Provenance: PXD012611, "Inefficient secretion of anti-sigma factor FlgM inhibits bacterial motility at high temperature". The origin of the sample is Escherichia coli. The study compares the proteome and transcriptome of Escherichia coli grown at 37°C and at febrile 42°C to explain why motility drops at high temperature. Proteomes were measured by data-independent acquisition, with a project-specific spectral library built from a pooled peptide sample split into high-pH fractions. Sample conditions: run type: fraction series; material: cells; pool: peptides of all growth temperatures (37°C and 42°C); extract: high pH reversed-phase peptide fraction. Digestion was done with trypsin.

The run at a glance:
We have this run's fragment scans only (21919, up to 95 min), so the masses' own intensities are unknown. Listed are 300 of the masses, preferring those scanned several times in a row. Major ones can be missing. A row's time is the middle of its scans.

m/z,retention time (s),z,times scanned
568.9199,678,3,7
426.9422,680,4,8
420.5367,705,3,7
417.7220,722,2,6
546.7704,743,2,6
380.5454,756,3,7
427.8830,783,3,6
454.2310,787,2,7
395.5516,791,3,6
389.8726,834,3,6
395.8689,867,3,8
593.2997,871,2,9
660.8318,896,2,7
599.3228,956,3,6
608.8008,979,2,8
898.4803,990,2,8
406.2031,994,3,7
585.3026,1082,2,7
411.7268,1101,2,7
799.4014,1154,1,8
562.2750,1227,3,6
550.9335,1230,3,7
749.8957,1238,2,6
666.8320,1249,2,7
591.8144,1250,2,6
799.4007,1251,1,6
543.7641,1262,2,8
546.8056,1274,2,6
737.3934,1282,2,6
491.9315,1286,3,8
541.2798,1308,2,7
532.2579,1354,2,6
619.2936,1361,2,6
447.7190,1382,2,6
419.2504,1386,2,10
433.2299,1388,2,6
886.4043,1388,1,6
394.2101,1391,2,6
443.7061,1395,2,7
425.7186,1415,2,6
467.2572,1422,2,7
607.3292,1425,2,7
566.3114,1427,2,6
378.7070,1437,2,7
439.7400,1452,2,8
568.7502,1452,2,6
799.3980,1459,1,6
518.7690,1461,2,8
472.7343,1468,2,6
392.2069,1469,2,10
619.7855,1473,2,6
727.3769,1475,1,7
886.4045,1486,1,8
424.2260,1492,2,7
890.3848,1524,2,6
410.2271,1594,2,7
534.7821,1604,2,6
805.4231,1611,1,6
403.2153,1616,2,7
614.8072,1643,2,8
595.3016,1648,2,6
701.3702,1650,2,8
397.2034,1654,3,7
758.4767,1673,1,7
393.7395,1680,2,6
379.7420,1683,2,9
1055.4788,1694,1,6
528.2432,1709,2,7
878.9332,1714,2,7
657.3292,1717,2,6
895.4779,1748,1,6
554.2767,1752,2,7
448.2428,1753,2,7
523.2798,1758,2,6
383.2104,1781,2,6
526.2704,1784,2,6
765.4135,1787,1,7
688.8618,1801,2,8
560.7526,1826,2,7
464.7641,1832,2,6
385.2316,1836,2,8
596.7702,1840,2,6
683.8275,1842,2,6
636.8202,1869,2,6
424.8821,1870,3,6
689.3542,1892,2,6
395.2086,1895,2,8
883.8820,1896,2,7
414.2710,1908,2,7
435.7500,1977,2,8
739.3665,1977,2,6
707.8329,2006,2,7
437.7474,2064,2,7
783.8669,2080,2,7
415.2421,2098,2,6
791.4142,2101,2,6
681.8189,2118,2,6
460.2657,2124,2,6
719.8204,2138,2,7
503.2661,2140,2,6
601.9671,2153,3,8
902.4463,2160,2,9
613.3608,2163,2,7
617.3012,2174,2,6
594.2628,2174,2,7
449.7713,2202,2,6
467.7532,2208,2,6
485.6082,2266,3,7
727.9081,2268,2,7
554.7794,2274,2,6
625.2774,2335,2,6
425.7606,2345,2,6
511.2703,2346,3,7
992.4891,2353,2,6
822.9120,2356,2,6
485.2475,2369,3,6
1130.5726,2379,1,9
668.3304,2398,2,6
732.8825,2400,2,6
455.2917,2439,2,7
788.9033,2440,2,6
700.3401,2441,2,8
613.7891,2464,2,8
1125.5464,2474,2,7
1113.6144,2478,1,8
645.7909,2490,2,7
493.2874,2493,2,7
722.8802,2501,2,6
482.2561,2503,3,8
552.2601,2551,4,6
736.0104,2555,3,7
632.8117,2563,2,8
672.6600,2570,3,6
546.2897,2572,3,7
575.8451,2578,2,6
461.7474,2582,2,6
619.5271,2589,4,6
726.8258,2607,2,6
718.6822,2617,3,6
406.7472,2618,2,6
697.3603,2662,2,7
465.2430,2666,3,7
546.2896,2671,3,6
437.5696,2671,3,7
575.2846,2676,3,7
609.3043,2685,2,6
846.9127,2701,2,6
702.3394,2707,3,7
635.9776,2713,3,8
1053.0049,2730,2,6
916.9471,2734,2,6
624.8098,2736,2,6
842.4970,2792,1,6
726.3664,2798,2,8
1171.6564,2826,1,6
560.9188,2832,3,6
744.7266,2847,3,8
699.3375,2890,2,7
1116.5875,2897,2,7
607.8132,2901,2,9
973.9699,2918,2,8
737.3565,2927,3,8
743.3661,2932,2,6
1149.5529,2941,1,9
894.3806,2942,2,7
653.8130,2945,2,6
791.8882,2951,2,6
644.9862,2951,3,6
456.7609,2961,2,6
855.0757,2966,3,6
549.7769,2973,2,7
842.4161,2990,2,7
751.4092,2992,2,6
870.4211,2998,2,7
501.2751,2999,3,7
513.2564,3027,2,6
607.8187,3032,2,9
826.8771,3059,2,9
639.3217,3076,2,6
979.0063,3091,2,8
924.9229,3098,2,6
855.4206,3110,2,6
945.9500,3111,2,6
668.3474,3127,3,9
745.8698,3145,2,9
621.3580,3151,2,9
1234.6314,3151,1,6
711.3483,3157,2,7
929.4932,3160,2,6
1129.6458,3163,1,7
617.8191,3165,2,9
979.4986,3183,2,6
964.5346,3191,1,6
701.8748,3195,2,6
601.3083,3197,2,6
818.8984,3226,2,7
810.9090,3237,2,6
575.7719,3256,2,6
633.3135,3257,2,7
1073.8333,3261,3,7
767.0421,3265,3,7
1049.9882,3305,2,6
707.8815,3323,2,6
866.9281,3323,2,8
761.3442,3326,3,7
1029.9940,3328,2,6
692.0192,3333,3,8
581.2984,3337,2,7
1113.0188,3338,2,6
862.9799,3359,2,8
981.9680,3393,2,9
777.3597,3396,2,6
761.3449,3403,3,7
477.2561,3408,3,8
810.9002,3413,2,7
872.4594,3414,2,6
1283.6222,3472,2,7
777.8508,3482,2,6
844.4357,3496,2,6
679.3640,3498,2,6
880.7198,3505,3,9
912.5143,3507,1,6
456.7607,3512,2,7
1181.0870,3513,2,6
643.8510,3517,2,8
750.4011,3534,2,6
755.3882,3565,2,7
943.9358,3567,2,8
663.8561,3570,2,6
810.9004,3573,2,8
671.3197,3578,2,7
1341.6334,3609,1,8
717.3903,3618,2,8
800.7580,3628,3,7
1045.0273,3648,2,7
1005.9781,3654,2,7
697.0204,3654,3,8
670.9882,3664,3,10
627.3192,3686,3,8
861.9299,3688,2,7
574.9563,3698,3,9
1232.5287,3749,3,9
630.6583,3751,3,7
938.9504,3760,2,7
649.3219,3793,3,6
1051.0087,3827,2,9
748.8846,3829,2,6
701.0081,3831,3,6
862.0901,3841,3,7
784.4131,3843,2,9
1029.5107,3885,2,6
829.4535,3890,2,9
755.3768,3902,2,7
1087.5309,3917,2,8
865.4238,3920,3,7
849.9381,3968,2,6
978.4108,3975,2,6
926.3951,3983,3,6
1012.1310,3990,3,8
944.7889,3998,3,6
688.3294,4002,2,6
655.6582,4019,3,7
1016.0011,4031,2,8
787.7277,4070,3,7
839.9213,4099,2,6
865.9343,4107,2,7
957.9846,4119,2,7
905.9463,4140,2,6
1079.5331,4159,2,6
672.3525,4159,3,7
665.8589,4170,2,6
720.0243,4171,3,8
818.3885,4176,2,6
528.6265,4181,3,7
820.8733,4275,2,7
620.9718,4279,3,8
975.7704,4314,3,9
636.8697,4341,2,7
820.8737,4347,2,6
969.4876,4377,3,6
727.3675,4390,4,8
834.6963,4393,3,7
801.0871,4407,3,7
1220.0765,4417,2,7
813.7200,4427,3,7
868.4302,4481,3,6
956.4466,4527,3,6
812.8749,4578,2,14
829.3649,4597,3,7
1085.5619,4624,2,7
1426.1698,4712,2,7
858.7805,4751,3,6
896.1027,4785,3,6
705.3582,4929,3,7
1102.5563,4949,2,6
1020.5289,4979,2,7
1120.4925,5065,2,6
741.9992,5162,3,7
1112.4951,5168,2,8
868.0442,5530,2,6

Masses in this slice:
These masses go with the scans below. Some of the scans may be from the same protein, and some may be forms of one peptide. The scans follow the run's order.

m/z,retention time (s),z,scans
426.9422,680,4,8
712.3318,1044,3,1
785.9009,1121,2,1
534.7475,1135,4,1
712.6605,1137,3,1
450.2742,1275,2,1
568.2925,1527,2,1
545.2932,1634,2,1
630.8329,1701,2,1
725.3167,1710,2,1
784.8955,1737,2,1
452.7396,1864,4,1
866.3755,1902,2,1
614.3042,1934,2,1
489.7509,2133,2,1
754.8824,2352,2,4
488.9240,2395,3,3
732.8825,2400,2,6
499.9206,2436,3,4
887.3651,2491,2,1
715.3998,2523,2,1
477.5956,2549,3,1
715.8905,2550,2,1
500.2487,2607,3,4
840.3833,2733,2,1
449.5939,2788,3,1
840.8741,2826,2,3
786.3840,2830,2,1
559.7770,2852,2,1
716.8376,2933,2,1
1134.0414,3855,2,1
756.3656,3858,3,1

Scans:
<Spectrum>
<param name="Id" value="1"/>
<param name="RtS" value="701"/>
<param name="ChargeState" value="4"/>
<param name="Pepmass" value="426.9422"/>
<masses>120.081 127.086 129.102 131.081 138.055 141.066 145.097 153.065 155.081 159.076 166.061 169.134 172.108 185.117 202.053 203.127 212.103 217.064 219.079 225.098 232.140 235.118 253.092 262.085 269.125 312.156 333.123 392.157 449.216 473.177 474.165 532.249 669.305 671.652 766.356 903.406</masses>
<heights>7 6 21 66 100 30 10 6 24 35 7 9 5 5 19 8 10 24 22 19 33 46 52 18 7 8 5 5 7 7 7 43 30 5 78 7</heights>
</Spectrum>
Fragment annotation:
232.140  y2
532.249  y6
669.305  y7
766.356  y8
159.076  b2
141.066  b2-H2O
212.103  b3-H2O
473.177  b5-H2O
474.165  b5-NH3
131.081  a2
219.079  internal AM[Oxidation]
225.098  internal DH-CO
235.118  internal HP
253.092  internal DH
262.085  internal M[Oxidation]N
312.156  internal PVD
333.123  internal AM[Oxidation]N
449.216  internal PVDH
Sequence: GTAM[Oxidation]NPVDHPHGGGEGR, probability 90%

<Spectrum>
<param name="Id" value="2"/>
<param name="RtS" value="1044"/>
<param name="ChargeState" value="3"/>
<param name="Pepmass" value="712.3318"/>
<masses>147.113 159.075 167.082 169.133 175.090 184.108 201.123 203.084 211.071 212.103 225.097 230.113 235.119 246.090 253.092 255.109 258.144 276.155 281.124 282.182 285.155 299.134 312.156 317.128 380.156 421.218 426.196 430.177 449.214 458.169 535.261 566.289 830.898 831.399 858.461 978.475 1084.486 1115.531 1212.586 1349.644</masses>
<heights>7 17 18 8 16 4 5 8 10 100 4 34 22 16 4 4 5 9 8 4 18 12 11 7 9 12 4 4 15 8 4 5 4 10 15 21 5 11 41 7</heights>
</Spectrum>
Fragment annotation:
147.113  y1
978.475  y10
1115.531  y11
1212.586  y12
1349.644  y13
830.898  y16 2+
159.075  b2
230.113  b3
212.103  b3-H2O
458.169  b5-NH3
175.090  internal AM-CO
203.084  internal AM
225.097  internal DH-CO
235.119  internal HP
246.090  internal MN
253.092  internal DH
312.156  internal PVD
317.128  internal AMN
426.196  internal NPVD
449.214  internal PVDH
Sequence: GTAMNPVDHPHGGGEGRNFGK, probability 90%

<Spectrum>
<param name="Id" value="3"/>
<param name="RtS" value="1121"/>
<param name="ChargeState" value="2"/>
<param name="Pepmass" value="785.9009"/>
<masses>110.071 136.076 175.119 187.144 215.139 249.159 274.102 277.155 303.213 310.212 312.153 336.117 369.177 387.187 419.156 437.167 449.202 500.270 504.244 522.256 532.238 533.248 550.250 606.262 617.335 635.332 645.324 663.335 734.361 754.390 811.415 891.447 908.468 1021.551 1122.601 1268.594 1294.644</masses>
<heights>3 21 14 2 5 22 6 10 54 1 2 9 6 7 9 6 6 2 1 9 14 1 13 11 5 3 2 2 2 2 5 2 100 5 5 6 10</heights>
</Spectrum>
Fragment annotation:
175.119  y1
303.213  y2
617.335  y5
754.390  y6
811.415  y7
908.468  y8
1021.551  y9
1122.601  y10
1294.644  y12
277.155  b2
449.202  b4
550.250  b5
663.335  b6
1268.594  b12
891.447  y8-NH3
532.238  b5-H2O
645.324  b6-H2O
533.248  b10-NH3 2+
249.159  a2
522.256  a5
187.144  internal TI-CO
215.139  internal TI
274.102  internal GDT
336.117  internal YGD
387.187  internal GDTI
437.167  internal YGDT
606.262  internal PGHQAD
110.071  imm(H)
136.076  imm(Y)
Sequence: IYGDTIPGHQADKR, probability 99%

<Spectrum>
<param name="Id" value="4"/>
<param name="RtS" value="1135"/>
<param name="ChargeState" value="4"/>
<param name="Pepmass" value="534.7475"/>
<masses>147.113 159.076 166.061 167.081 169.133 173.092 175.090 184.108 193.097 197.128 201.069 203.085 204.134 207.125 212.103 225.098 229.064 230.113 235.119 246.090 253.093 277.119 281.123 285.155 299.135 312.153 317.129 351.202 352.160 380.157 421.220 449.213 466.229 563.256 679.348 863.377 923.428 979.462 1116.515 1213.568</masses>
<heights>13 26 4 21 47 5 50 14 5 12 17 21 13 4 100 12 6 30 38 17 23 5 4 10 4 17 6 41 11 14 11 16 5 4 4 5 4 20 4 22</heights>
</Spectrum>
Against scan 2, the neutral mass is about 0.99 Da heavier. The peaks in common include that scan's b2, b3 and y1. Moved by the same mass: scan 2's y10 to 979.462, y11 to 1116.515, y12 to 1213.568.
Fragment annotation:
147.113  y1
204.134  y2
351.202  y3
466.229  y4
679.348  y6
979.462  y10
1116.515  y11
1213.568  y12
159.076  b2
230.113  b3
212.103  b3-H2O
169.133  internal PV-CO
173.092  internal TA
175.090  internal AM-CO
197.128  internal PV
203.085  internal AM
207.125  internal HP-CO
225.098  internal DH-CO
235.119  internal HP
246.090  internal MN
253.093  internal DH
312.153  internal PVD
317.129  internal AMN
352.160  internal VDH
449.213  internal PVDH
Sequence: GTAMNPVDHPHGGGEGRN[Deamidated]FGK, probability 98%

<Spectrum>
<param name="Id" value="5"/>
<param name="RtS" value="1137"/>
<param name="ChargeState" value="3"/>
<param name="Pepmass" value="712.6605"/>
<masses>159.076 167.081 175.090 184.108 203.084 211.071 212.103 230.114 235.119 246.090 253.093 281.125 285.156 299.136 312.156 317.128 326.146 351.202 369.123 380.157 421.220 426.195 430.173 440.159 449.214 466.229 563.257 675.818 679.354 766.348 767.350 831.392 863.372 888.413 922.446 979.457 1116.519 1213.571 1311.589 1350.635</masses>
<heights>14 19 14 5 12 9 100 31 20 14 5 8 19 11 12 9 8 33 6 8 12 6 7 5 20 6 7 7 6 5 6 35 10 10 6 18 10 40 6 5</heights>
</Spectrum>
Same neutral mass as scan 4, in a different charge state and at about the same time. Recurring here: scan 4's b2, b3, y3, y4, y6, y10, y11 and y12.
Fragment annotation:
351.202  y3
466.229  y4
679.354  y6
922.446  y9
979.457  y10
1116.519  y11
1213.571  y12
1350.635  y13
675.818  y13 2+
831.392  y16 2+
888.413  y17 2+
159.076  b2
230.114  b3
212.103  b3-H2O
175.090  internal AM-CO
203.084  internal AM
235.119  internal HP
246.090  internal MN
253.093  internal DH
312.156  internal PVD
317.128  internal AMN
426.195  internal NPVD
449.214  internal PVDH
Sequence: GTAMNPVDHPHGGGEGRN[Deamidated]FGK, probability 95%

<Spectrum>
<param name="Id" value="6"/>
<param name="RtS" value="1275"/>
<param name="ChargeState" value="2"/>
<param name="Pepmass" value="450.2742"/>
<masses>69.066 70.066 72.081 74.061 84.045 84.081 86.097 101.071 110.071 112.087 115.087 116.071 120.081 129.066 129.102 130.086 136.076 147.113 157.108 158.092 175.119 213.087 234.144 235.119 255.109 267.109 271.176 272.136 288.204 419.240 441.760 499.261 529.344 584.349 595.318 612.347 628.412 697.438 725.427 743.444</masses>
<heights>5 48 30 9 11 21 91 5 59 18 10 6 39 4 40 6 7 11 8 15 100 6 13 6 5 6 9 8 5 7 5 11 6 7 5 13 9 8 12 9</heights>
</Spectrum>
Fragment annotation:
175.119  y1
288.204  y2
529.344  y4
628.412  y5
743.444  y6
272.136  b2
499.261  b4
612.347  b5
725.427  b6
157.108  y1-H2O
158.092  y1-NH3
271.176  y2-NH3
255.109  b2-NH3
595.318  b5-NH3
584.349  a5
697.438  a6
441.760  p-NH3 2+
72.081  imm(V)
84.045  imm(Q-NH3)
86.097  imm(L/I)
101.071  imm(Q)
112.087  imm(R-NH3)
Sequence: RDVQLLR, probability 99%

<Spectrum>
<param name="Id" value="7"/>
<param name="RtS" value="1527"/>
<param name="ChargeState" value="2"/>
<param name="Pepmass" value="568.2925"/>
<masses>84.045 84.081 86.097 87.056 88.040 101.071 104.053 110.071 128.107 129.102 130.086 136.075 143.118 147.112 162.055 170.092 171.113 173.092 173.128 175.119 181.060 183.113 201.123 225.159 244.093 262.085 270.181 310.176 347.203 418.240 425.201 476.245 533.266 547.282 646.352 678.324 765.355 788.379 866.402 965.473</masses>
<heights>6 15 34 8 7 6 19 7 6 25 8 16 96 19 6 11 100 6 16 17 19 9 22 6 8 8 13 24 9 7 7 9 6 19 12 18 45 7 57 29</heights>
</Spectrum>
Fragment annotation:
175.119  y1
347.203  y3
476.245  y4
547.282  y5
678.324  y6
765.355  y7
866.402  y8
965.473  y9
171.113  b2
270.181  b3
143.118  a2
173.092  internal TA
173.128  internal VT-CO
183.113  internal VT-H2O
201.123  internal VT
84.045  imm(E-H2O)
104.053  imm(M)
Sequence: AVVTSMAETAR, probability 99%

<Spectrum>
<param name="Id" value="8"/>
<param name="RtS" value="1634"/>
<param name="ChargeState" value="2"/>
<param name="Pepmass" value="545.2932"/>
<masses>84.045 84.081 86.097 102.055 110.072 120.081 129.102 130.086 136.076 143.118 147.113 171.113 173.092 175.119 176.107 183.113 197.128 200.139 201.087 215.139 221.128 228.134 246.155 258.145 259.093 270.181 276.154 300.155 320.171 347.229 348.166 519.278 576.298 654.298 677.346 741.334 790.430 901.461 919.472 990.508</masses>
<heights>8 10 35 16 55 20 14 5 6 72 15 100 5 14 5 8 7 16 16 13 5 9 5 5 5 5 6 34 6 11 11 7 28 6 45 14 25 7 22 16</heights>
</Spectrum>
Fragment annotation:
147.113  y1
347.229  y3
519.278  y5
576.298  y6
677.346  y7
790.430  y8
919.472  y9
990.508  y10
171.113  b2
300.155  b3
129.102  y1-H2O
130.086  y1-NH3
901.461  y9-H2O
143.118  a2
173.092  internal AE-CO
197.128  internal LT-H2O
201.087  internal AE
215.139  internal LT
84.045  imm(E-H2O)
84.081  imm(K-NH3)
86.097  imm(L/I)
102.055  imm(E)
Sequence: VAELTGGDSLK, probability 99%

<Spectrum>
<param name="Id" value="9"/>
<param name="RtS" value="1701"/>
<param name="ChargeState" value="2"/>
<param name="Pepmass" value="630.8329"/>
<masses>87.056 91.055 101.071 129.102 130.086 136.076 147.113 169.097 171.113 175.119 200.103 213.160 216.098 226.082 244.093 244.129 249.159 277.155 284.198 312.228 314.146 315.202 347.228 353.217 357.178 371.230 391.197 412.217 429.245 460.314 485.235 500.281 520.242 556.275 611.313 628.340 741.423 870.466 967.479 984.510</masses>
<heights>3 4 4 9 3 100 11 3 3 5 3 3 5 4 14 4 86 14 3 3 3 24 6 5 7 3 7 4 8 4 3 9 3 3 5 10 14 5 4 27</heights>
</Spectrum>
Fragment annotation:
147.113  y1
315.202  y3
429.245  y4
500.281  y5
628.340  y6
741.423  y7
870.466  y8
984.510  y9
277.155  b2
391.197  b3
520.242  b4
129.102  y1-H2O
130.086  y1-NH3
412.217  y4-NH3
611.313  y6-NH3
967.479  y9-NH3
249.159  a2
169.097  internal PA
200.103  internal QA
216.098  internal NE-CO
226.082  internal NE-H2O
244.093  internal NE
314.146  internal QAN
357.178  internal INE
485.235  internal NELQ
87.056  imm(N)
101.071  imm(Q)
136.076  imm(Y)
Sequence: YINELQANPAK, probability 99%

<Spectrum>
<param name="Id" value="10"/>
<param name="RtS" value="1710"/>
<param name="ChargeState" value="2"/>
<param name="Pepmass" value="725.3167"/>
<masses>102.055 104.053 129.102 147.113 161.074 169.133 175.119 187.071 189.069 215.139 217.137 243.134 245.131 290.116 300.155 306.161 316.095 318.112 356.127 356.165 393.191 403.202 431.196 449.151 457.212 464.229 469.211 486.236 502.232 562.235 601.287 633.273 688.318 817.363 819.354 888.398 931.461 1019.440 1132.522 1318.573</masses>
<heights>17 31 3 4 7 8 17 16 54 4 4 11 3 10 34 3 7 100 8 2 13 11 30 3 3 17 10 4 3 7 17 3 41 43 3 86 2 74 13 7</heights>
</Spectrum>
Fragment annotation:
175.119  y1
306.161  y2
393.191  y3
464.229  y4
601.287  y5
688.318  y6
817.363  y7
888.398  y8
1019.440  y9
1132.522  y10
189.069  b2
318.112  b3
431.196  b4
562.235  b5
633.273  b6
161.074  a2
290.116  a3
403.202  a4
187.071  internal GE
215.139  internal EL-CO
217.137  internal LM-CO
243.134  internal EL
245.131  internal LM
300.155  internal GEL
102.055  imm(E)
104.053  imm(M)
Sequence: MGELMAESHASMR, probability 99%

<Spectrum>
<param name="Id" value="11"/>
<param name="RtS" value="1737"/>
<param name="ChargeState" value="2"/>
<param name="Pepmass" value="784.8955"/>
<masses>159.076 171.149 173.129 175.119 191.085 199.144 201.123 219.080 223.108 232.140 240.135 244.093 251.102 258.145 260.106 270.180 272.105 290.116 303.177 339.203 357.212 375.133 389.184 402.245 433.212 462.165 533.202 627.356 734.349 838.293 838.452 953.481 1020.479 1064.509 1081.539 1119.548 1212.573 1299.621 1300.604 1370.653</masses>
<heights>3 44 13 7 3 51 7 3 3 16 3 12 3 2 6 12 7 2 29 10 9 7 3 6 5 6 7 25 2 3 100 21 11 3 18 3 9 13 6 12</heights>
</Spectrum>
Fragment annotation:
175.119  y1
232.140  y2
303.177  y3
402.245  y4
627.356  y6
838.452  y8
953.481  y9
1081.539  y10
1212.573  y11
1299.621  y12
1370.653  y13
199.144  b2
270.180  b3
357.212  b4
1064.509  y10-NH3
339.203  b4-H2O
171.149  a2
159.076  internal AS
191.085  internal SM-CO
219.080  internal SM
240.135  internal VAS-H2O
244.093  internal QD
258.145  internal VAS
260.106  internal MQ
272.105  internal ASM-H2O
290.116  internal ASM
375.133  internal MQD
389.184  internal VASM
462.165  internal SMQD
Sequence: VVASMQDPNPQVAGR, probability 99%

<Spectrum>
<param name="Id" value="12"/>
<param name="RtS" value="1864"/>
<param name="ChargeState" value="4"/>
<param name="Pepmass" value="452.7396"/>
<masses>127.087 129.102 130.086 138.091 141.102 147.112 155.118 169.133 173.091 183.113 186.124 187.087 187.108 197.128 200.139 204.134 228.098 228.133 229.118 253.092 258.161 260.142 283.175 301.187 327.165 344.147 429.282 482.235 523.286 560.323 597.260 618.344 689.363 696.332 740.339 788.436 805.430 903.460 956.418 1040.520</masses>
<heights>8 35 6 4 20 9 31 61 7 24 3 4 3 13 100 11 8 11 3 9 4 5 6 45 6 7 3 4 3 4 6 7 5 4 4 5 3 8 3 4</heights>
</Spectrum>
Fragment annotation:
147.112  y1
204.134  y2
301.187  y3
429.282  y4
560.323  y5
689.363  y6
788.436  y7
903.460  y8
1040.520  y9
228.133  b2
129.102  y1-H2O
130.086  y1-NH3
186.124  y2-H2O
187.108  y2-NH3
283.175  y3-H2O
200.139  a2
169.133  internal PV-CO
197.128  internal PV
229.118  internal VE
253.092  internal HN[Deamidated]
260.142  internal MK
344.147  internal N[Deamidated]VE
Sequence: NIPVGSTVHN[Deamidated]VEMKPGK, probability 98%

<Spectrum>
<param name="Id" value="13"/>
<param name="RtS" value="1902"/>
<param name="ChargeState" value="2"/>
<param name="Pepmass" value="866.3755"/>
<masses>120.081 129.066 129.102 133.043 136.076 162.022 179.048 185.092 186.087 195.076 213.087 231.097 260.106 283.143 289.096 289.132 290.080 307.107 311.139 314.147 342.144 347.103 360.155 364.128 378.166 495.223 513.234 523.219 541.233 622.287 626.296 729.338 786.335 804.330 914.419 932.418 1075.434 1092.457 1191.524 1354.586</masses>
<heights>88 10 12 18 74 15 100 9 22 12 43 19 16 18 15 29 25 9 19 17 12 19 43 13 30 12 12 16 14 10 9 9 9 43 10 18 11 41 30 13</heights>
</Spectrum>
Fragment annotation:
179.048  y1
307.107  y2
364.128  y3
804.330  y8
932.418  y9
1092.457  y10
1191.524  y11
1354.586  y12
231.097  b2
378.166  b3
541.233  b4
289.096  y2-H2O
290.080  y2-NH3
347.103  y3-NH3
914.419  y9-H2O
1075.434  y10-NH3
213.087  b2-H2O
360.155  b3-H2O
523.219  b4-H2O
622.287  b5-H2O
513.234  a4
129.066  internal GA
185.092  internal PS
186.087  internal QG
260.106  internal VC[Carbamidomethyl]
283.143  internal FY-CO
289.132  internal C[Carbamidomethyl]K
311.139  internal FY
314.147  internal QGAG
120.081  imm(F)
133.043  imm(C(cam))
136.076  imm(Y)
Sequence: ETFYVC[Carbamidomethyl]KPSQGAGQC[Carbamidomethyl], probability 99%

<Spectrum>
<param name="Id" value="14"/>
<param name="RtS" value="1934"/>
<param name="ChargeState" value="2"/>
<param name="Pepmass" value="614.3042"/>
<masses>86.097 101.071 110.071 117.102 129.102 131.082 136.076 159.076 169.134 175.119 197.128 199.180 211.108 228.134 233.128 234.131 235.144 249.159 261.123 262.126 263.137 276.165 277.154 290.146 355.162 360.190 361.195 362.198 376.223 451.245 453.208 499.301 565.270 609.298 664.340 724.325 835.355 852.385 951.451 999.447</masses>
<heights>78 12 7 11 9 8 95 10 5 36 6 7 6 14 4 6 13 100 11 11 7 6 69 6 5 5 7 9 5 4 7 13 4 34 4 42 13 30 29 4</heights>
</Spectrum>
Fragment annotation:
175.119  y1
290.146  y2
453.208  y3
609.298  y5
724.325  y6
852.385  y7
951.451  y8
277.154  b2
376.223  b3
835.355  y7-NH3
249.159  a2
228.134  internal VQ
235.144  internal YV-CO
263.137  internal YV
86.097  imm(L/I)
101.071  imm(Q)
136.076  imm(Y)
Sequence: LYVQDGVYDR, probability 99%

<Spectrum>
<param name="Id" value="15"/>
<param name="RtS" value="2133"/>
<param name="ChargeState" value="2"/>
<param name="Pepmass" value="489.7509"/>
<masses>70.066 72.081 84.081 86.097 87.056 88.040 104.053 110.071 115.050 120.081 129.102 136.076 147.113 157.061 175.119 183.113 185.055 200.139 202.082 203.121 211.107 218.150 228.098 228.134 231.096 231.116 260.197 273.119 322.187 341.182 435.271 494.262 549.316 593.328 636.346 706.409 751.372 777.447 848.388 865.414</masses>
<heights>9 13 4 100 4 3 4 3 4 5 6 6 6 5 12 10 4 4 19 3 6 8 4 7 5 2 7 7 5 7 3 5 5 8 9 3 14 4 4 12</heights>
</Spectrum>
Fragment annotation:
175.119  y1
322.187  y2
435.271  y3
549.316  y4
636.346  y5
751.372  y6
865.414  y7
228.134  b2
848.388  y7-NH3
211.107  b2-NH3
200.139  a2
202.082  internal SN
86.097  imm(L/I)
87.056  imm(N)
88.040  imm(D)
120.081  imm(F)
Sequence: LNDSNLFR, probability 90%

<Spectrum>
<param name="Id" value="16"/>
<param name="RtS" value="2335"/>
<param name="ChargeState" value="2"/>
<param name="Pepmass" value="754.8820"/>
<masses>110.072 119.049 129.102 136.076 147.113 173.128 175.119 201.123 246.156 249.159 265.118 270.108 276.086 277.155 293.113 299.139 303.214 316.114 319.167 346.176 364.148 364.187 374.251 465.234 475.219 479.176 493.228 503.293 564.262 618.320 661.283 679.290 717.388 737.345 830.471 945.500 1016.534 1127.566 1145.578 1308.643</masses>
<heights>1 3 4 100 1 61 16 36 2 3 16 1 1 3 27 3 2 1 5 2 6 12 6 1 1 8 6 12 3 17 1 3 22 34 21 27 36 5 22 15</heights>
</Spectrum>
Fragment annotation:
175.119  y1
303.214  y2
374.251  y3
503.293  y4
618.320  y5
717.388  y6
830.471  y7
945.500  y8
1016.534  y9
1145.578  y10
1308.643  y11
201.123  b2
364.187  b3
493.228  b4
564.262  b5
679.290  b6
1127.566  y10-H2O
346.176  b3-H2O
475.219  b4-H2O
661.283  b6-H2O
173.128  a2
465.234  a4
249.159  internal LY-CO
265.118  internal YE-CO
277.155  internal LY
293.113  internal YE
316.114  internal EAD
364.148  internal YEA
479.176  internal YEAD
136.076  imm(Y)
Sequence: SLYEADLVDEAKR, probability 99%

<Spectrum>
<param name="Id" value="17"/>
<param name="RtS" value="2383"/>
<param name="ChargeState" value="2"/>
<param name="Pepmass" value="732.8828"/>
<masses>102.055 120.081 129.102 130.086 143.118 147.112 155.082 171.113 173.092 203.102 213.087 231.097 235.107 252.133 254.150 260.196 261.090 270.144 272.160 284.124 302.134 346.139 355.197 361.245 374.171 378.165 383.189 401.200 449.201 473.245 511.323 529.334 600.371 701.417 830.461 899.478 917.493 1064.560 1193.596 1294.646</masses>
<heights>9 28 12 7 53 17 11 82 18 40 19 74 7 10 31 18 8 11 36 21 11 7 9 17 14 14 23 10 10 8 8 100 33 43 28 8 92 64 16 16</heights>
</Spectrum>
Fragment annotation:
147.112  y1
260.196  y2
361.245  y3
529.334  y5
600.371  y6
701.417  y7
830.461  y8
917.493  y9
1064.560  y10
1193.596  y11
1294.646  y12
171.113  b2
272.160  b3
401.200  b4
129.102  y1-H2O
130.086  y1-NH3
511.323  y5-H2O
899.478  y9-H2O
254.150  b3-H2O
383.189  b4-H2O
143.118  a2
155.082  internal AT-H2O
173.092  internal AT
203.102  internal TE-CO
213.087  internal TE-H2O
231.097  internal TE
235.107  internal FS
252.133  internal TAP-H2O
270.144  internal TAP
284.124  internal ATE-H2O
302.134  internal ATE
378.165  internal TEF
449.201  internal ATEF
102.055  imm(E)
120.081  imm(F)
Sequence: VATEFSETAPATLK, probability 99%

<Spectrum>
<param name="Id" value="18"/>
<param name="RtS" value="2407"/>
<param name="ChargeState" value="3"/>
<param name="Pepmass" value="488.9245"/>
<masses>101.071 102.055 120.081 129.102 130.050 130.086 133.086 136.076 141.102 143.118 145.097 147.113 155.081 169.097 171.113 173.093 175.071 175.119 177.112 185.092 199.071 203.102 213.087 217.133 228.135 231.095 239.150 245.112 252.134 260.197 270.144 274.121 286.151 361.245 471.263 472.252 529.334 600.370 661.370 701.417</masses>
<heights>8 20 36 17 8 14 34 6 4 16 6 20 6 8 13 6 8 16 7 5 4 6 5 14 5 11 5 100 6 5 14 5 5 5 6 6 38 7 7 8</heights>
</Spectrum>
The same neutral mass as scan 17, at another charge and at about the same time. Recurring here: scan 17's b2, y1, y2, y3, y5, y6 and y7.
Fragment annotation:
147.113  y1
260.197  y2
361.245  y3
529.334  y5
600.370  y6
701.417  y7
171.113  b2
129.102  y1-H2O
130.086  y1-NH3
143.118  a2
252.134  internal TAP-H2O
270.144  internal TAP
102.055  imm(E)
120.081  imm(F)
Sequence: VATEFSETAPATLK, probability 99%

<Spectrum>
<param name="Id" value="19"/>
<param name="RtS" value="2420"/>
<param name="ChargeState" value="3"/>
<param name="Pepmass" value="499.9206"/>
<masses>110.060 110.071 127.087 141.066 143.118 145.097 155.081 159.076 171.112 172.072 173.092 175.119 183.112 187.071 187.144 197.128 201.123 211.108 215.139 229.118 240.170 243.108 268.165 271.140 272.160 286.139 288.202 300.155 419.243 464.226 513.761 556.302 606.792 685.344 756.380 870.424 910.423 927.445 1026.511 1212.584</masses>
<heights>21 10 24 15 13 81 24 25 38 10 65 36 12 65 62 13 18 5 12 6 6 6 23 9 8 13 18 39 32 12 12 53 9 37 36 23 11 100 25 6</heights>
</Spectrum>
Fragment annotation:
175.119  y1
288.202  y2
419.243  y3
556.302  y4
685.344  y5
756.380  y6
870.424  y7
927.445  y8
464.226  y8 2+
1026.511  y9
513.761  y9 2+
1212.584  y11
606.792  y11 2+
173.092  b2
910.423  y8-NH3
155.081  b2-H2O
268.165  b3-H2O
145.097  a2
143.118  internal LG-CO
159.076  internal GE-CO
171.112  internal LG
172.072  internal GN
187.071  internal GE
187.144  internal TL-CO
197.128  internal TL-H2O
201.123  internal EV-CO
211.108  internal EV-H2O
215.139  internal TL
229.118  internal EV
243.108  internal GNA
271.140  internal VGN
272.160  internal TLG
286.139  internal GEV
300.155  internal LGE
110.071  imm(H)
Sequence: ATLGEVGNAEHMLR, probability 99%

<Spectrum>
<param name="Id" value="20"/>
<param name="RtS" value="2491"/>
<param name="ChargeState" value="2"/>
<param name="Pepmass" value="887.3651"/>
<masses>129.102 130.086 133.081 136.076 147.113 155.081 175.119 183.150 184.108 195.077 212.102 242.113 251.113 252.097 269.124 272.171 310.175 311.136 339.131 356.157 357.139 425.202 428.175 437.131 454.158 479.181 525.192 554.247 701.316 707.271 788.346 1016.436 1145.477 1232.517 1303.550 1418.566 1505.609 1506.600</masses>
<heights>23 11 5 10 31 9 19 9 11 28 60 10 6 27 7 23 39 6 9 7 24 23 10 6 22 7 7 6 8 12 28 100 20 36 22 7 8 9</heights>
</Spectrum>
Fragment annotation:
147.113  y1
310.175  y2
425.202  y3
554.247  y4
701.316  y5
788.346  y6
1016.436  y8
1145.477  y9
1232.517  y10
1303.550  y11
1418.566  y12
1505.609  y13
212.102  b2
269.124  b3
356.157  b4
129.102  y1-H2O
130.086  y1-NH3
195.077  b2-NH3
251.113  b3-H2O
252.097  b3-NH3
339.131  b4-NH3
454.158  b5-NH3
525.192  b6-NH3
184.108  a2
155.081  internal PG
242.113  internal PGS
357.139  internal PGSD
428.175  internal PGSDA
707.271  internal PMSFED
136.076  imm(Y)
1506.600  y13 M+1
Sequence: NPGSDASEPMSFEDYK, probability 99%

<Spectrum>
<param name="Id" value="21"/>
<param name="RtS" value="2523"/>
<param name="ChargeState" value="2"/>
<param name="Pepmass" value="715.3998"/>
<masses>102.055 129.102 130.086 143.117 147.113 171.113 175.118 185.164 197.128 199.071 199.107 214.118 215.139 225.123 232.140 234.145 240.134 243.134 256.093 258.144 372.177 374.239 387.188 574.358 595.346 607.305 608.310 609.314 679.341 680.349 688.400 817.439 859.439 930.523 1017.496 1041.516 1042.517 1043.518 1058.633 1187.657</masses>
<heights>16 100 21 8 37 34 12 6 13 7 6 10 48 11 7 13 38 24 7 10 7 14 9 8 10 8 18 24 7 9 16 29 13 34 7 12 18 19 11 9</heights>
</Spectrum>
Fragment annotation:
147.113  y1
374.239  y4
574.358  y6
688.400  y7
817.439  y8
930.523  y9
1058.633  y10
1187.657  y11
243.134  b2
372.177  b3
129.102  y1-H2O
130.086  y1-NH3
225.123  b2-H2O
595.346  b5-H2O
102.055  a1
215.139  a2
143.117  internal LG-CO
171.113  internal LG
240.134  internal EK-H2O
258.144  internal EK
Sequence: ELEKLENSLGGIK, probability 99%

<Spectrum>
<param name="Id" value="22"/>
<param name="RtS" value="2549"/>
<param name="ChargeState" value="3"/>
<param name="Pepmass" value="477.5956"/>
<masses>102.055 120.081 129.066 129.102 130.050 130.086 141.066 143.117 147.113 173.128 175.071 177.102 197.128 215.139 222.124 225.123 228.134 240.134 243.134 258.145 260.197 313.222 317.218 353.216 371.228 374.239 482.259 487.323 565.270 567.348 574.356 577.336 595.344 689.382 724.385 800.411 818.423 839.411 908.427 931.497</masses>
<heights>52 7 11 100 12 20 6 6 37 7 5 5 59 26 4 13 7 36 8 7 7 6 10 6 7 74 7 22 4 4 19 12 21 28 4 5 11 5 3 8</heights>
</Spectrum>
Relative to scan 21, the neutral mass is about 0.98 Da heavier. The peaks in common include that scan's b2, y1, y4 and y6. Shifted by that mass: that scan's y7 to 689.382, y8 to 818.423.
Fragment annotation:
147.113  y1
260.197  y2
317.218  y3
374.239  y4
487.323  y5
574.356  y6
689.382  y7
818.423  y8
243.134  b2
129.102  y1-H2O
130.086  y1-NH3
800.411  y8-H2O
225.123  b2-H2O
482.259  b4-H2O
595.344  b5-H2O
724.385  b6-H2O
839.411  b7-H2O
102.055  a1
215.139  a2
228.134  internal LGG
240.134  internal EK-H2O
258.145  internal EK
353.216  internal LEK-H2O
371.228  internal LEK
Sequence: ELEKLEN[Deamidated]SLGGIK, probability 99%

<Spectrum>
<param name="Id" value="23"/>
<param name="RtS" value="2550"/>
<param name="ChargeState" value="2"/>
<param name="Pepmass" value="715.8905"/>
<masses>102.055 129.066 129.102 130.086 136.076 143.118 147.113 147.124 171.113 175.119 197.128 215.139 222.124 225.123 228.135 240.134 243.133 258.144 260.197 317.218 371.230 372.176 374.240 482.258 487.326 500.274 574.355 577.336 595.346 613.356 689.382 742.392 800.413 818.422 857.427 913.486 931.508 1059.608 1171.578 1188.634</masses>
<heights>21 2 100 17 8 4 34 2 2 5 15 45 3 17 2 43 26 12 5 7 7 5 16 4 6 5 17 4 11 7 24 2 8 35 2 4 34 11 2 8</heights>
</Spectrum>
Same neutral mass as scan 22, in a different charge state and at about the same time. Recurring here: scan 22's y1, y2, y3, y4, y5, y6, y7 and y8.
Fragment annotation:
147.113  y1
260.197  y2
317.218  y3
374.240  y4
487.326  y5
574.355  y6
689.382  y7
818.422  y8
931.508  y9
1059.608  y10
1188.634  y11
243.133  b2
372.176  b3
500.274  b4
613.356  b5
742.392  b6
857.427  b7
1171.578  b11
129.102  y1-H2O
130.086  y1-NH3
800.413  y8-H2O
225.123  b2-H2O
482.258  b4-H2O
595.346  b5-H2O
102.055  a1
215.139  a2
143.118  internal LG-CO
171.113  internal LG
228.135  internal LGG
240.134  internal EK-H2O
258.144  internal EK
371.230  internal LEK
Sequence: ELEKLEN[Deamidated]SLGGIK, probability 99%

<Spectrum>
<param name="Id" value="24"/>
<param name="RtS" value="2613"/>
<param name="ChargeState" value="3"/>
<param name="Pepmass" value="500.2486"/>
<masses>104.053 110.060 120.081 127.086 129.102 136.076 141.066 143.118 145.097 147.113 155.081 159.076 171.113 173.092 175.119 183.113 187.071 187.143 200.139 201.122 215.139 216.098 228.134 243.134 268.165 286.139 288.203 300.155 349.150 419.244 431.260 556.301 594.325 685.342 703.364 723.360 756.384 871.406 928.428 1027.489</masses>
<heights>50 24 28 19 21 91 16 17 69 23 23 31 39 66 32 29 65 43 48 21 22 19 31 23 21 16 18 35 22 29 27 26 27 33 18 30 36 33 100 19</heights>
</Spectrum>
Compared with scan 19, this peptide measures about 0.98 Da heavier. Shared peaks include that scan's b2, y1, y2, y3, y4, y5 and y6. Shifted by that mass: scan 19's y7 to 871.406, y8 to 928.428, y9 to 1027.489.
Fragment annotation:
175.119  y1
288.203  y2
419.244  y3
556.301  y4
685.342  y5
756.384  y6
871.406  y7
928.428  y8
1027.489  y9
173.092  b2
155.081  b2-H2O
268.165  b3-H2O
145.097  a2
143.118  internal LG-CO
159.076  internal GE-CO
171.113  internal LG
187.071  internal GE
187.143  internal TL-CO
215.139  internal TL
286.139  internal GEV
300.155  internal LGE
104.053  imm(M)
Sequence: ATLGEVGN[Deamidated]AEHMLR, probability 99%

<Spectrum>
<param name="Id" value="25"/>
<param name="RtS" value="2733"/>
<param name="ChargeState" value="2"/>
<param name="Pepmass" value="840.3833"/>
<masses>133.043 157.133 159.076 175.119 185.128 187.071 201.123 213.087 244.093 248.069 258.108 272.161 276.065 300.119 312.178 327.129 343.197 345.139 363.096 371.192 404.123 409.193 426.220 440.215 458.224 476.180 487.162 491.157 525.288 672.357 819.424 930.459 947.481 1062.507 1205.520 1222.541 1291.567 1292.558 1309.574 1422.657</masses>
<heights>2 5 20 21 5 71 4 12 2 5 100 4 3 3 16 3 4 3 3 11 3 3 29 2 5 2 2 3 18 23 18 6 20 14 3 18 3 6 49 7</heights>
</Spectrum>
Fragment annotation:
175.119  y1
312.178  y2
426.220  y3
525.288  y4
672.357  y5
819.424  y6
947.481  y7
1062.507  y8
1222.541  y9
1309.574  y10
1422.657  y11
187.071  b2
258.108  b3
371.192  b4
458.224  b5
409.193  y3-NH3
930.459  y7-NH3
1205.520  y9-NH3
1291.567  y10-H2O
440.215  b5-H2O
159.076  a2
343.197  a4
157.133  internal AL-CO
185.128  internal AL
201.123  internal LS
244.093  internal DQ
248.069  internal SC[Carbamidomethyl]
272.161  internal ALS
276.065  internal C[Carbamidomethyl]D
363.096  internal SC[Carbamidomethyl]D
404.123  internal C[Carbamidomethyl]DQ
476.180  internal LSC[Carbamidomethyl]D
491.157  internal SC[Carbamidomethyl]DQ
133.043  imm(C(cam))
Sequence: DAALSC[Carbamidomethyl]DQFFVNHR, probability 99%

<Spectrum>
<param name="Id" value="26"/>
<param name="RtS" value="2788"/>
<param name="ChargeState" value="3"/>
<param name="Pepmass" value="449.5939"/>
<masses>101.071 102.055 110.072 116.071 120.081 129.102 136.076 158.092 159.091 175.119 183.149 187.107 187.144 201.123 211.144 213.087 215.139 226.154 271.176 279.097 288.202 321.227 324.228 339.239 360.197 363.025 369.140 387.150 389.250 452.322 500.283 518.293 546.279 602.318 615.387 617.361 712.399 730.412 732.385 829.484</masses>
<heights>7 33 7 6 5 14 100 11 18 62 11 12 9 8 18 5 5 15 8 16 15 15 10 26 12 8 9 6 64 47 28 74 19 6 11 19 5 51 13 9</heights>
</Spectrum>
Fragment annotation:
175.119  y1
288.202  y2
389.250  y3
518.293  y4
617.361  y5
732.385  y6
226.154  b2
339.239  b3
452.322  b4
615.387  b5
730.412  b6
829.484  b7
158.092  y1-NH3
271.176  y2-NH3
500.283  y4-H2O
321.227  b3-H2O
712.399  b6-H2O
183.149  internal PI-CO
187.144  internal TL-CO
211.144  internal PI
215.139  internal TL
279.097  internal YD
324.228  internal PII
602.318  internal PIIYD
102.055  imm(E)
136.076  imm(Y)
Sequence: KPIIYDVETLR, probability 99%

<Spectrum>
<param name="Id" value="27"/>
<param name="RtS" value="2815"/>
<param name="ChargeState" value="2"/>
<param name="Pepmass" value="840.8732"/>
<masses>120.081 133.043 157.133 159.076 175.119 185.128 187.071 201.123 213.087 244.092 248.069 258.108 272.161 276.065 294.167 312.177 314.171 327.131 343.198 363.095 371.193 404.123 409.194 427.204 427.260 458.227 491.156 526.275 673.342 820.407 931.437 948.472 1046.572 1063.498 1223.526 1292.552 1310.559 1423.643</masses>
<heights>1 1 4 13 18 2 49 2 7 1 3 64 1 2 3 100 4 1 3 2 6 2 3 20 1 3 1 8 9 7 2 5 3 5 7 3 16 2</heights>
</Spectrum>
Against scan 25, this peptide measures about 0.98 Da heavier. Shared peaks include that scan's b2, b3, b4, b5, y1 and y2. Shifted by that mass: that scan's y3 to 427.204, y4 to 526.275, y5 to 673.342, y6 to 820.407, y7 to 948.472.
Fragment annotation:
175.119  y1
312.177  y2
427.204  y3
526.275  y4
673.342  y5
820.407  y6
948.472  y7
1063.498  y8
1223.526  y9
1310.559  y10
1423.643  y11
187.071  b2
258.108  b3
371.193  b4
458.227  b5
294.167  y2-H2O
409.194  y3-H2O
931.437  y7-NH3
1292.552  y10-H2O
159.076  a2
343.198  a4
157.133  internal AL-CO
185.128  internal AL
201.123  internal LS
244.092  internal DQ
248.069  internal SC[Carbamidomethyl]
272.161  internal ALS
276.065  internal C[Carbamidomethyl]D
363.095  internal SC[Carbamidomethyl]D
404.123  internal C[Carbamidomethyl]DQ
491.156  internal SC[Carbamidomethyl]DQ
120.081  imm(F)
133.043  imm(C(cam))
Sequence: DAALSC[Carbamidomethyl]DQFFVN[Deamidated]HR, probability 99%

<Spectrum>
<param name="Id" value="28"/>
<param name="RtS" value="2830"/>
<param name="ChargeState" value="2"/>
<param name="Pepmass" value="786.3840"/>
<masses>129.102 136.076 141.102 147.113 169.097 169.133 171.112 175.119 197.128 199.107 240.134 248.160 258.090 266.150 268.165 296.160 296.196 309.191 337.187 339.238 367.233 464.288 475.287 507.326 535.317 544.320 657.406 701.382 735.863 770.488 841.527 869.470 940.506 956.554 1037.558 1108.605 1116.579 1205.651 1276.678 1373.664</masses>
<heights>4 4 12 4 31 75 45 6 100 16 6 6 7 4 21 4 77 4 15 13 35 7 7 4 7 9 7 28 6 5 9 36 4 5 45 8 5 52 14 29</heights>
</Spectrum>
Fragment annotation:
175.119  y1
544.320  y6
657.406  y7
770.488  y8
841.527  y9
956.554  y10
1116.579  y11
1373.664  y13
735.863  y14 2+
199.107  b2
296.160  b3
171.112  a2
268.165  a3
Sequence: TPPC[Carbamidomethyl]C[Carbamidomethyl]DALIAAGVAR, probability 99%

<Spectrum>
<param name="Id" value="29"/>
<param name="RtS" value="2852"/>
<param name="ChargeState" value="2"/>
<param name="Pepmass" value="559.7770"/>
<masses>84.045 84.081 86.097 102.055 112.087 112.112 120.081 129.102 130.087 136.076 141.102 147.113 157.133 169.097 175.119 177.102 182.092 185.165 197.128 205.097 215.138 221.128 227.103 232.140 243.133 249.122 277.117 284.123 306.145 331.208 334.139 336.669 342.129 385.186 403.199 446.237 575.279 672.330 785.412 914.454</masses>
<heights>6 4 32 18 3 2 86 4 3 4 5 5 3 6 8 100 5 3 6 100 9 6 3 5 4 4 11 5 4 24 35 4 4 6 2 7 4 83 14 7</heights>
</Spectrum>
Fragment annotation:
175.119  y1
232.140  y2
331.208  y3
446.237  y4
575.279  y5
672.330  y6
336.669  y6 2+
785.412  y7
914.454  y8
205.097  b2
334.139  b3
177.102  a2
306.145  a3
215.138  internal EL-CO
227.103  internal PE
243.133  internal EL
249.122  internal FE-CO
277.117  internal FE
342.129  internal PED
84.045  imm(E-H2O)
86.097  imm(L/I)
102.055  imm(E)
112.087  imm(R-NH3)
120.081  imm(F)
Sequence: GFELPEDVGR, probability 99%

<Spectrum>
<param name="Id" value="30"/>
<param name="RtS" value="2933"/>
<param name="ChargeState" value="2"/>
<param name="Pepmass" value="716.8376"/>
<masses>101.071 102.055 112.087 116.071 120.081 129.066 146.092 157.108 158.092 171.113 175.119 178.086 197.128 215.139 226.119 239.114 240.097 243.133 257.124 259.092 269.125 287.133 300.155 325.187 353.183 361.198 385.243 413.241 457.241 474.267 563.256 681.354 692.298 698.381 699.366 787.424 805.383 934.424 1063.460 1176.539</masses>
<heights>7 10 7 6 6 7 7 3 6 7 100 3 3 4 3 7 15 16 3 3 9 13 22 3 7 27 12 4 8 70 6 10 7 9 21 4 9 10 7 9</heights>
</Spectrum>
Fragment annotation:
175.119  y1
361.198  y2
563.256  y4
692.298  y5
805.383  y6
934.424  y7
1063.460  y8
1176.539  y9
257.124  b2
157.108  y1-H2O
158.092  y1-NH3
239.114  b2-H2O
240.097  b2-NH3
353.183  b3-NH3
101.071  a1
215.139  internal LE-CO
243.133  internal LE
259.092  internal EE
102.055  imm(E)
112.087  imm(R-NH3)
Sequence: QQLEELESDWR, probability 99%

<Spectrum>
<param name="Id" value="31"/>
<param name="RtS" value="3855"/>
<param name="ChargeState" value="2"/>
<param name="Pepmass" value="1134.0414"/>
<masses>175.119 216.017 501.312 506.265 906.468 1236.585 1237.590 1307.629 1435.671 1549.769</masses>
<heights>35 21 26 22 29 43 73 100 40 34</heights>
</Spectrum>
Fragment annotation:
175.119  y1
501.312  y4
906.468  y7
1236.585  y10
1307.629  y11
1435.671  y12
Sequence: AVGSETSSLQASQDEFENLVR, probability 90%

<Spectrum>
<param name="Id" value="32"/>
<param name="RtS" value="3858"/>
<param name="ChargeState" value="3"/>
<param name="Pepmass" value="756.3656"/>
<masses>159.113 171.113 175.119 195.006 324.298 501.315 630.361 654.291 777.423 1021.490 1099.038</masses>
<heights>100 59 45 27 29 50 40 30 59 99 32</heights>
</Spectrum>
Fragment annotation:
175.119  y1
501.315  y4
630.361  y5
777.423  y6
1021.490  y8
171.113  b2
Sequence: AVGSETSSLQASQDEFENLVR, probability 90%

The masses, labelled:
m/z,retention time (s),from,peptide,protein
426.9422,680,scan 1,GTAM[Oxidation]NPVDHPHGGGEGR,rplB
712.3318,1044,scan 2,GTAMNPVDHPHGGGEGRNFGK,rplB
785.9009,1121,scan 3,IYGDTIPGHQADKR,gabD
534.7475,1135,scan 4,GTAMNPVDHPHGGGEGRN[Deamidated]FGK,rplB
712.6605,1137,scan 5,GTAMNPVDHPHGGGEGRN[Deamidated]FGK,rplB
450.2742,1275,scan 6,RDVQLLR,ribD
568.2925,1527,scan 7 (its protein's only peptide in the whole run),AVVTSMAETAR,hypE (rests on one peptide)
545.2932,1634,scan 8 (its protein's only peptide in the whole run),VAELTGGDSLK,psuG (rests on one peptide)
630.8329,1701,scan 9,YINELQANPAK,tktB
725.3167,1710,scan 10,MGELMAESHASMR,galK
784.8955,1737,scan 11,VVASMQDPNPQVAGR,ribD
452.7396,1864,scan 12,NIPVGSTVHN[Deamidated]VEMKPGK,rplB
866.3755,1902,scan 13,ETFYVC[Carbamidomethyl]KPSQGAGQC[Carbamidomethyl],galK
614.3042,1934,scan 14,LYVQDGVYDR,gabD
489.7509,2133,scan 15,LNDSNLFR,gabD
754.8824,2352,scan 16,SLYEADLVDEAKR,pgk
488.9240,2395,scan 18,VATEFSETAPATLK,pgk
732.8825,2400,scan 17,VATEFSETAPATLK,pgk
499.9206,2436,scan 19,ATLGEVGNAEHMLR,rplB
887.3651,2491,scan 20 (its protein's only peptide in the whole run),NPGSDASEPMSFEDYK,napA (rests on one peptide)
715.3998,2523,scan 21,ELEKLENSLGGIK,rpsB
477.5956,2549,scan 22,ELEKLEN[Deamidated]SLGGIK,rpsB
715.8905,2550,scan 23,ELEKLEN[Deamidated]SLGGIK,rpsB
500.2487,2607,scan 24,ATLGEVGN[Deamidated]AEHMLR,rplB
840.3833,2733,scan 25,DAALSC[Carbamidomethyl]DQFFVNHR,rpsB
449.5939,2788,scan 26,KPIIYDVETLR,tesB
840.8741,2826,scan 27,DAALSC[Carbamidomethyl]DQFFVN[Deamidated]HR,rpsB
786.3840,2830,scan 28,TPPC[Carbamidomethyl]C[Carbamidomethyl]DALIAAGVAR,ribD
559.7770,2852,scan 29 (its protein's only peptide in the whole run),GFELPEDVGR,hda (rests on one peptide)
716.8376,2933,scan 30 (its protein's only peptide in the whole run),QQLEELESDWR,ravA (rests on one peptide)
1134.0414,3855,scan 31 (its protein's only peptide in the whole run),AVGSETSSLQASQDEFENLVR,mepS (rests on one peptide)
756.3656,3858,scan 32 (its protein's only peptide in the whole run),AVGSETSSLQASQDEFENLVR,mepS (rests on one peptide)

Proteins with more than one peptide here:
- Scans 1, 2, 4, 5, 12, 19 and 24: 4 peptides of Large ribosomal subunit protein uL2 (rplB, P60424). These scans cover residues 134-150, 190-203 and 222-242 of its 273 residues.
- Scans 3, 14 and 15: 3 peptides of Succinate-semialdehyde dehydrogenase [NADP(+)] GabD (gabD, P25526). These scans cover residues 3-10, 126-139 and 295-304 of its 482 residues.
- Scans 6, 11 and 28: 3 peptides of Riboflavin biosynthesis protein RibD (ribD, P25539). These scans cover residues 81-110 and 178-184 of its 367 residues.
- Scans 10 and 13: 2 peptides of Galactokinase (galK, P0A6T4). These scans cover residues 290-302 and 368-382 of its 382 residues.
- Scans 16, 17 and 18: 2 peptides of Phosphoglycerate kinase (pgk, Q8XD03). These scans cover residues 232-244 and 259-272 of its 387 residues.
- Scans 21, 22, 23, 25 and 27: 2 peptides of Small ribosomal subunit protein uS2 (rpsB, P0A7V2). These scans cover residues 82-95 and 140-152 of its 241 residues.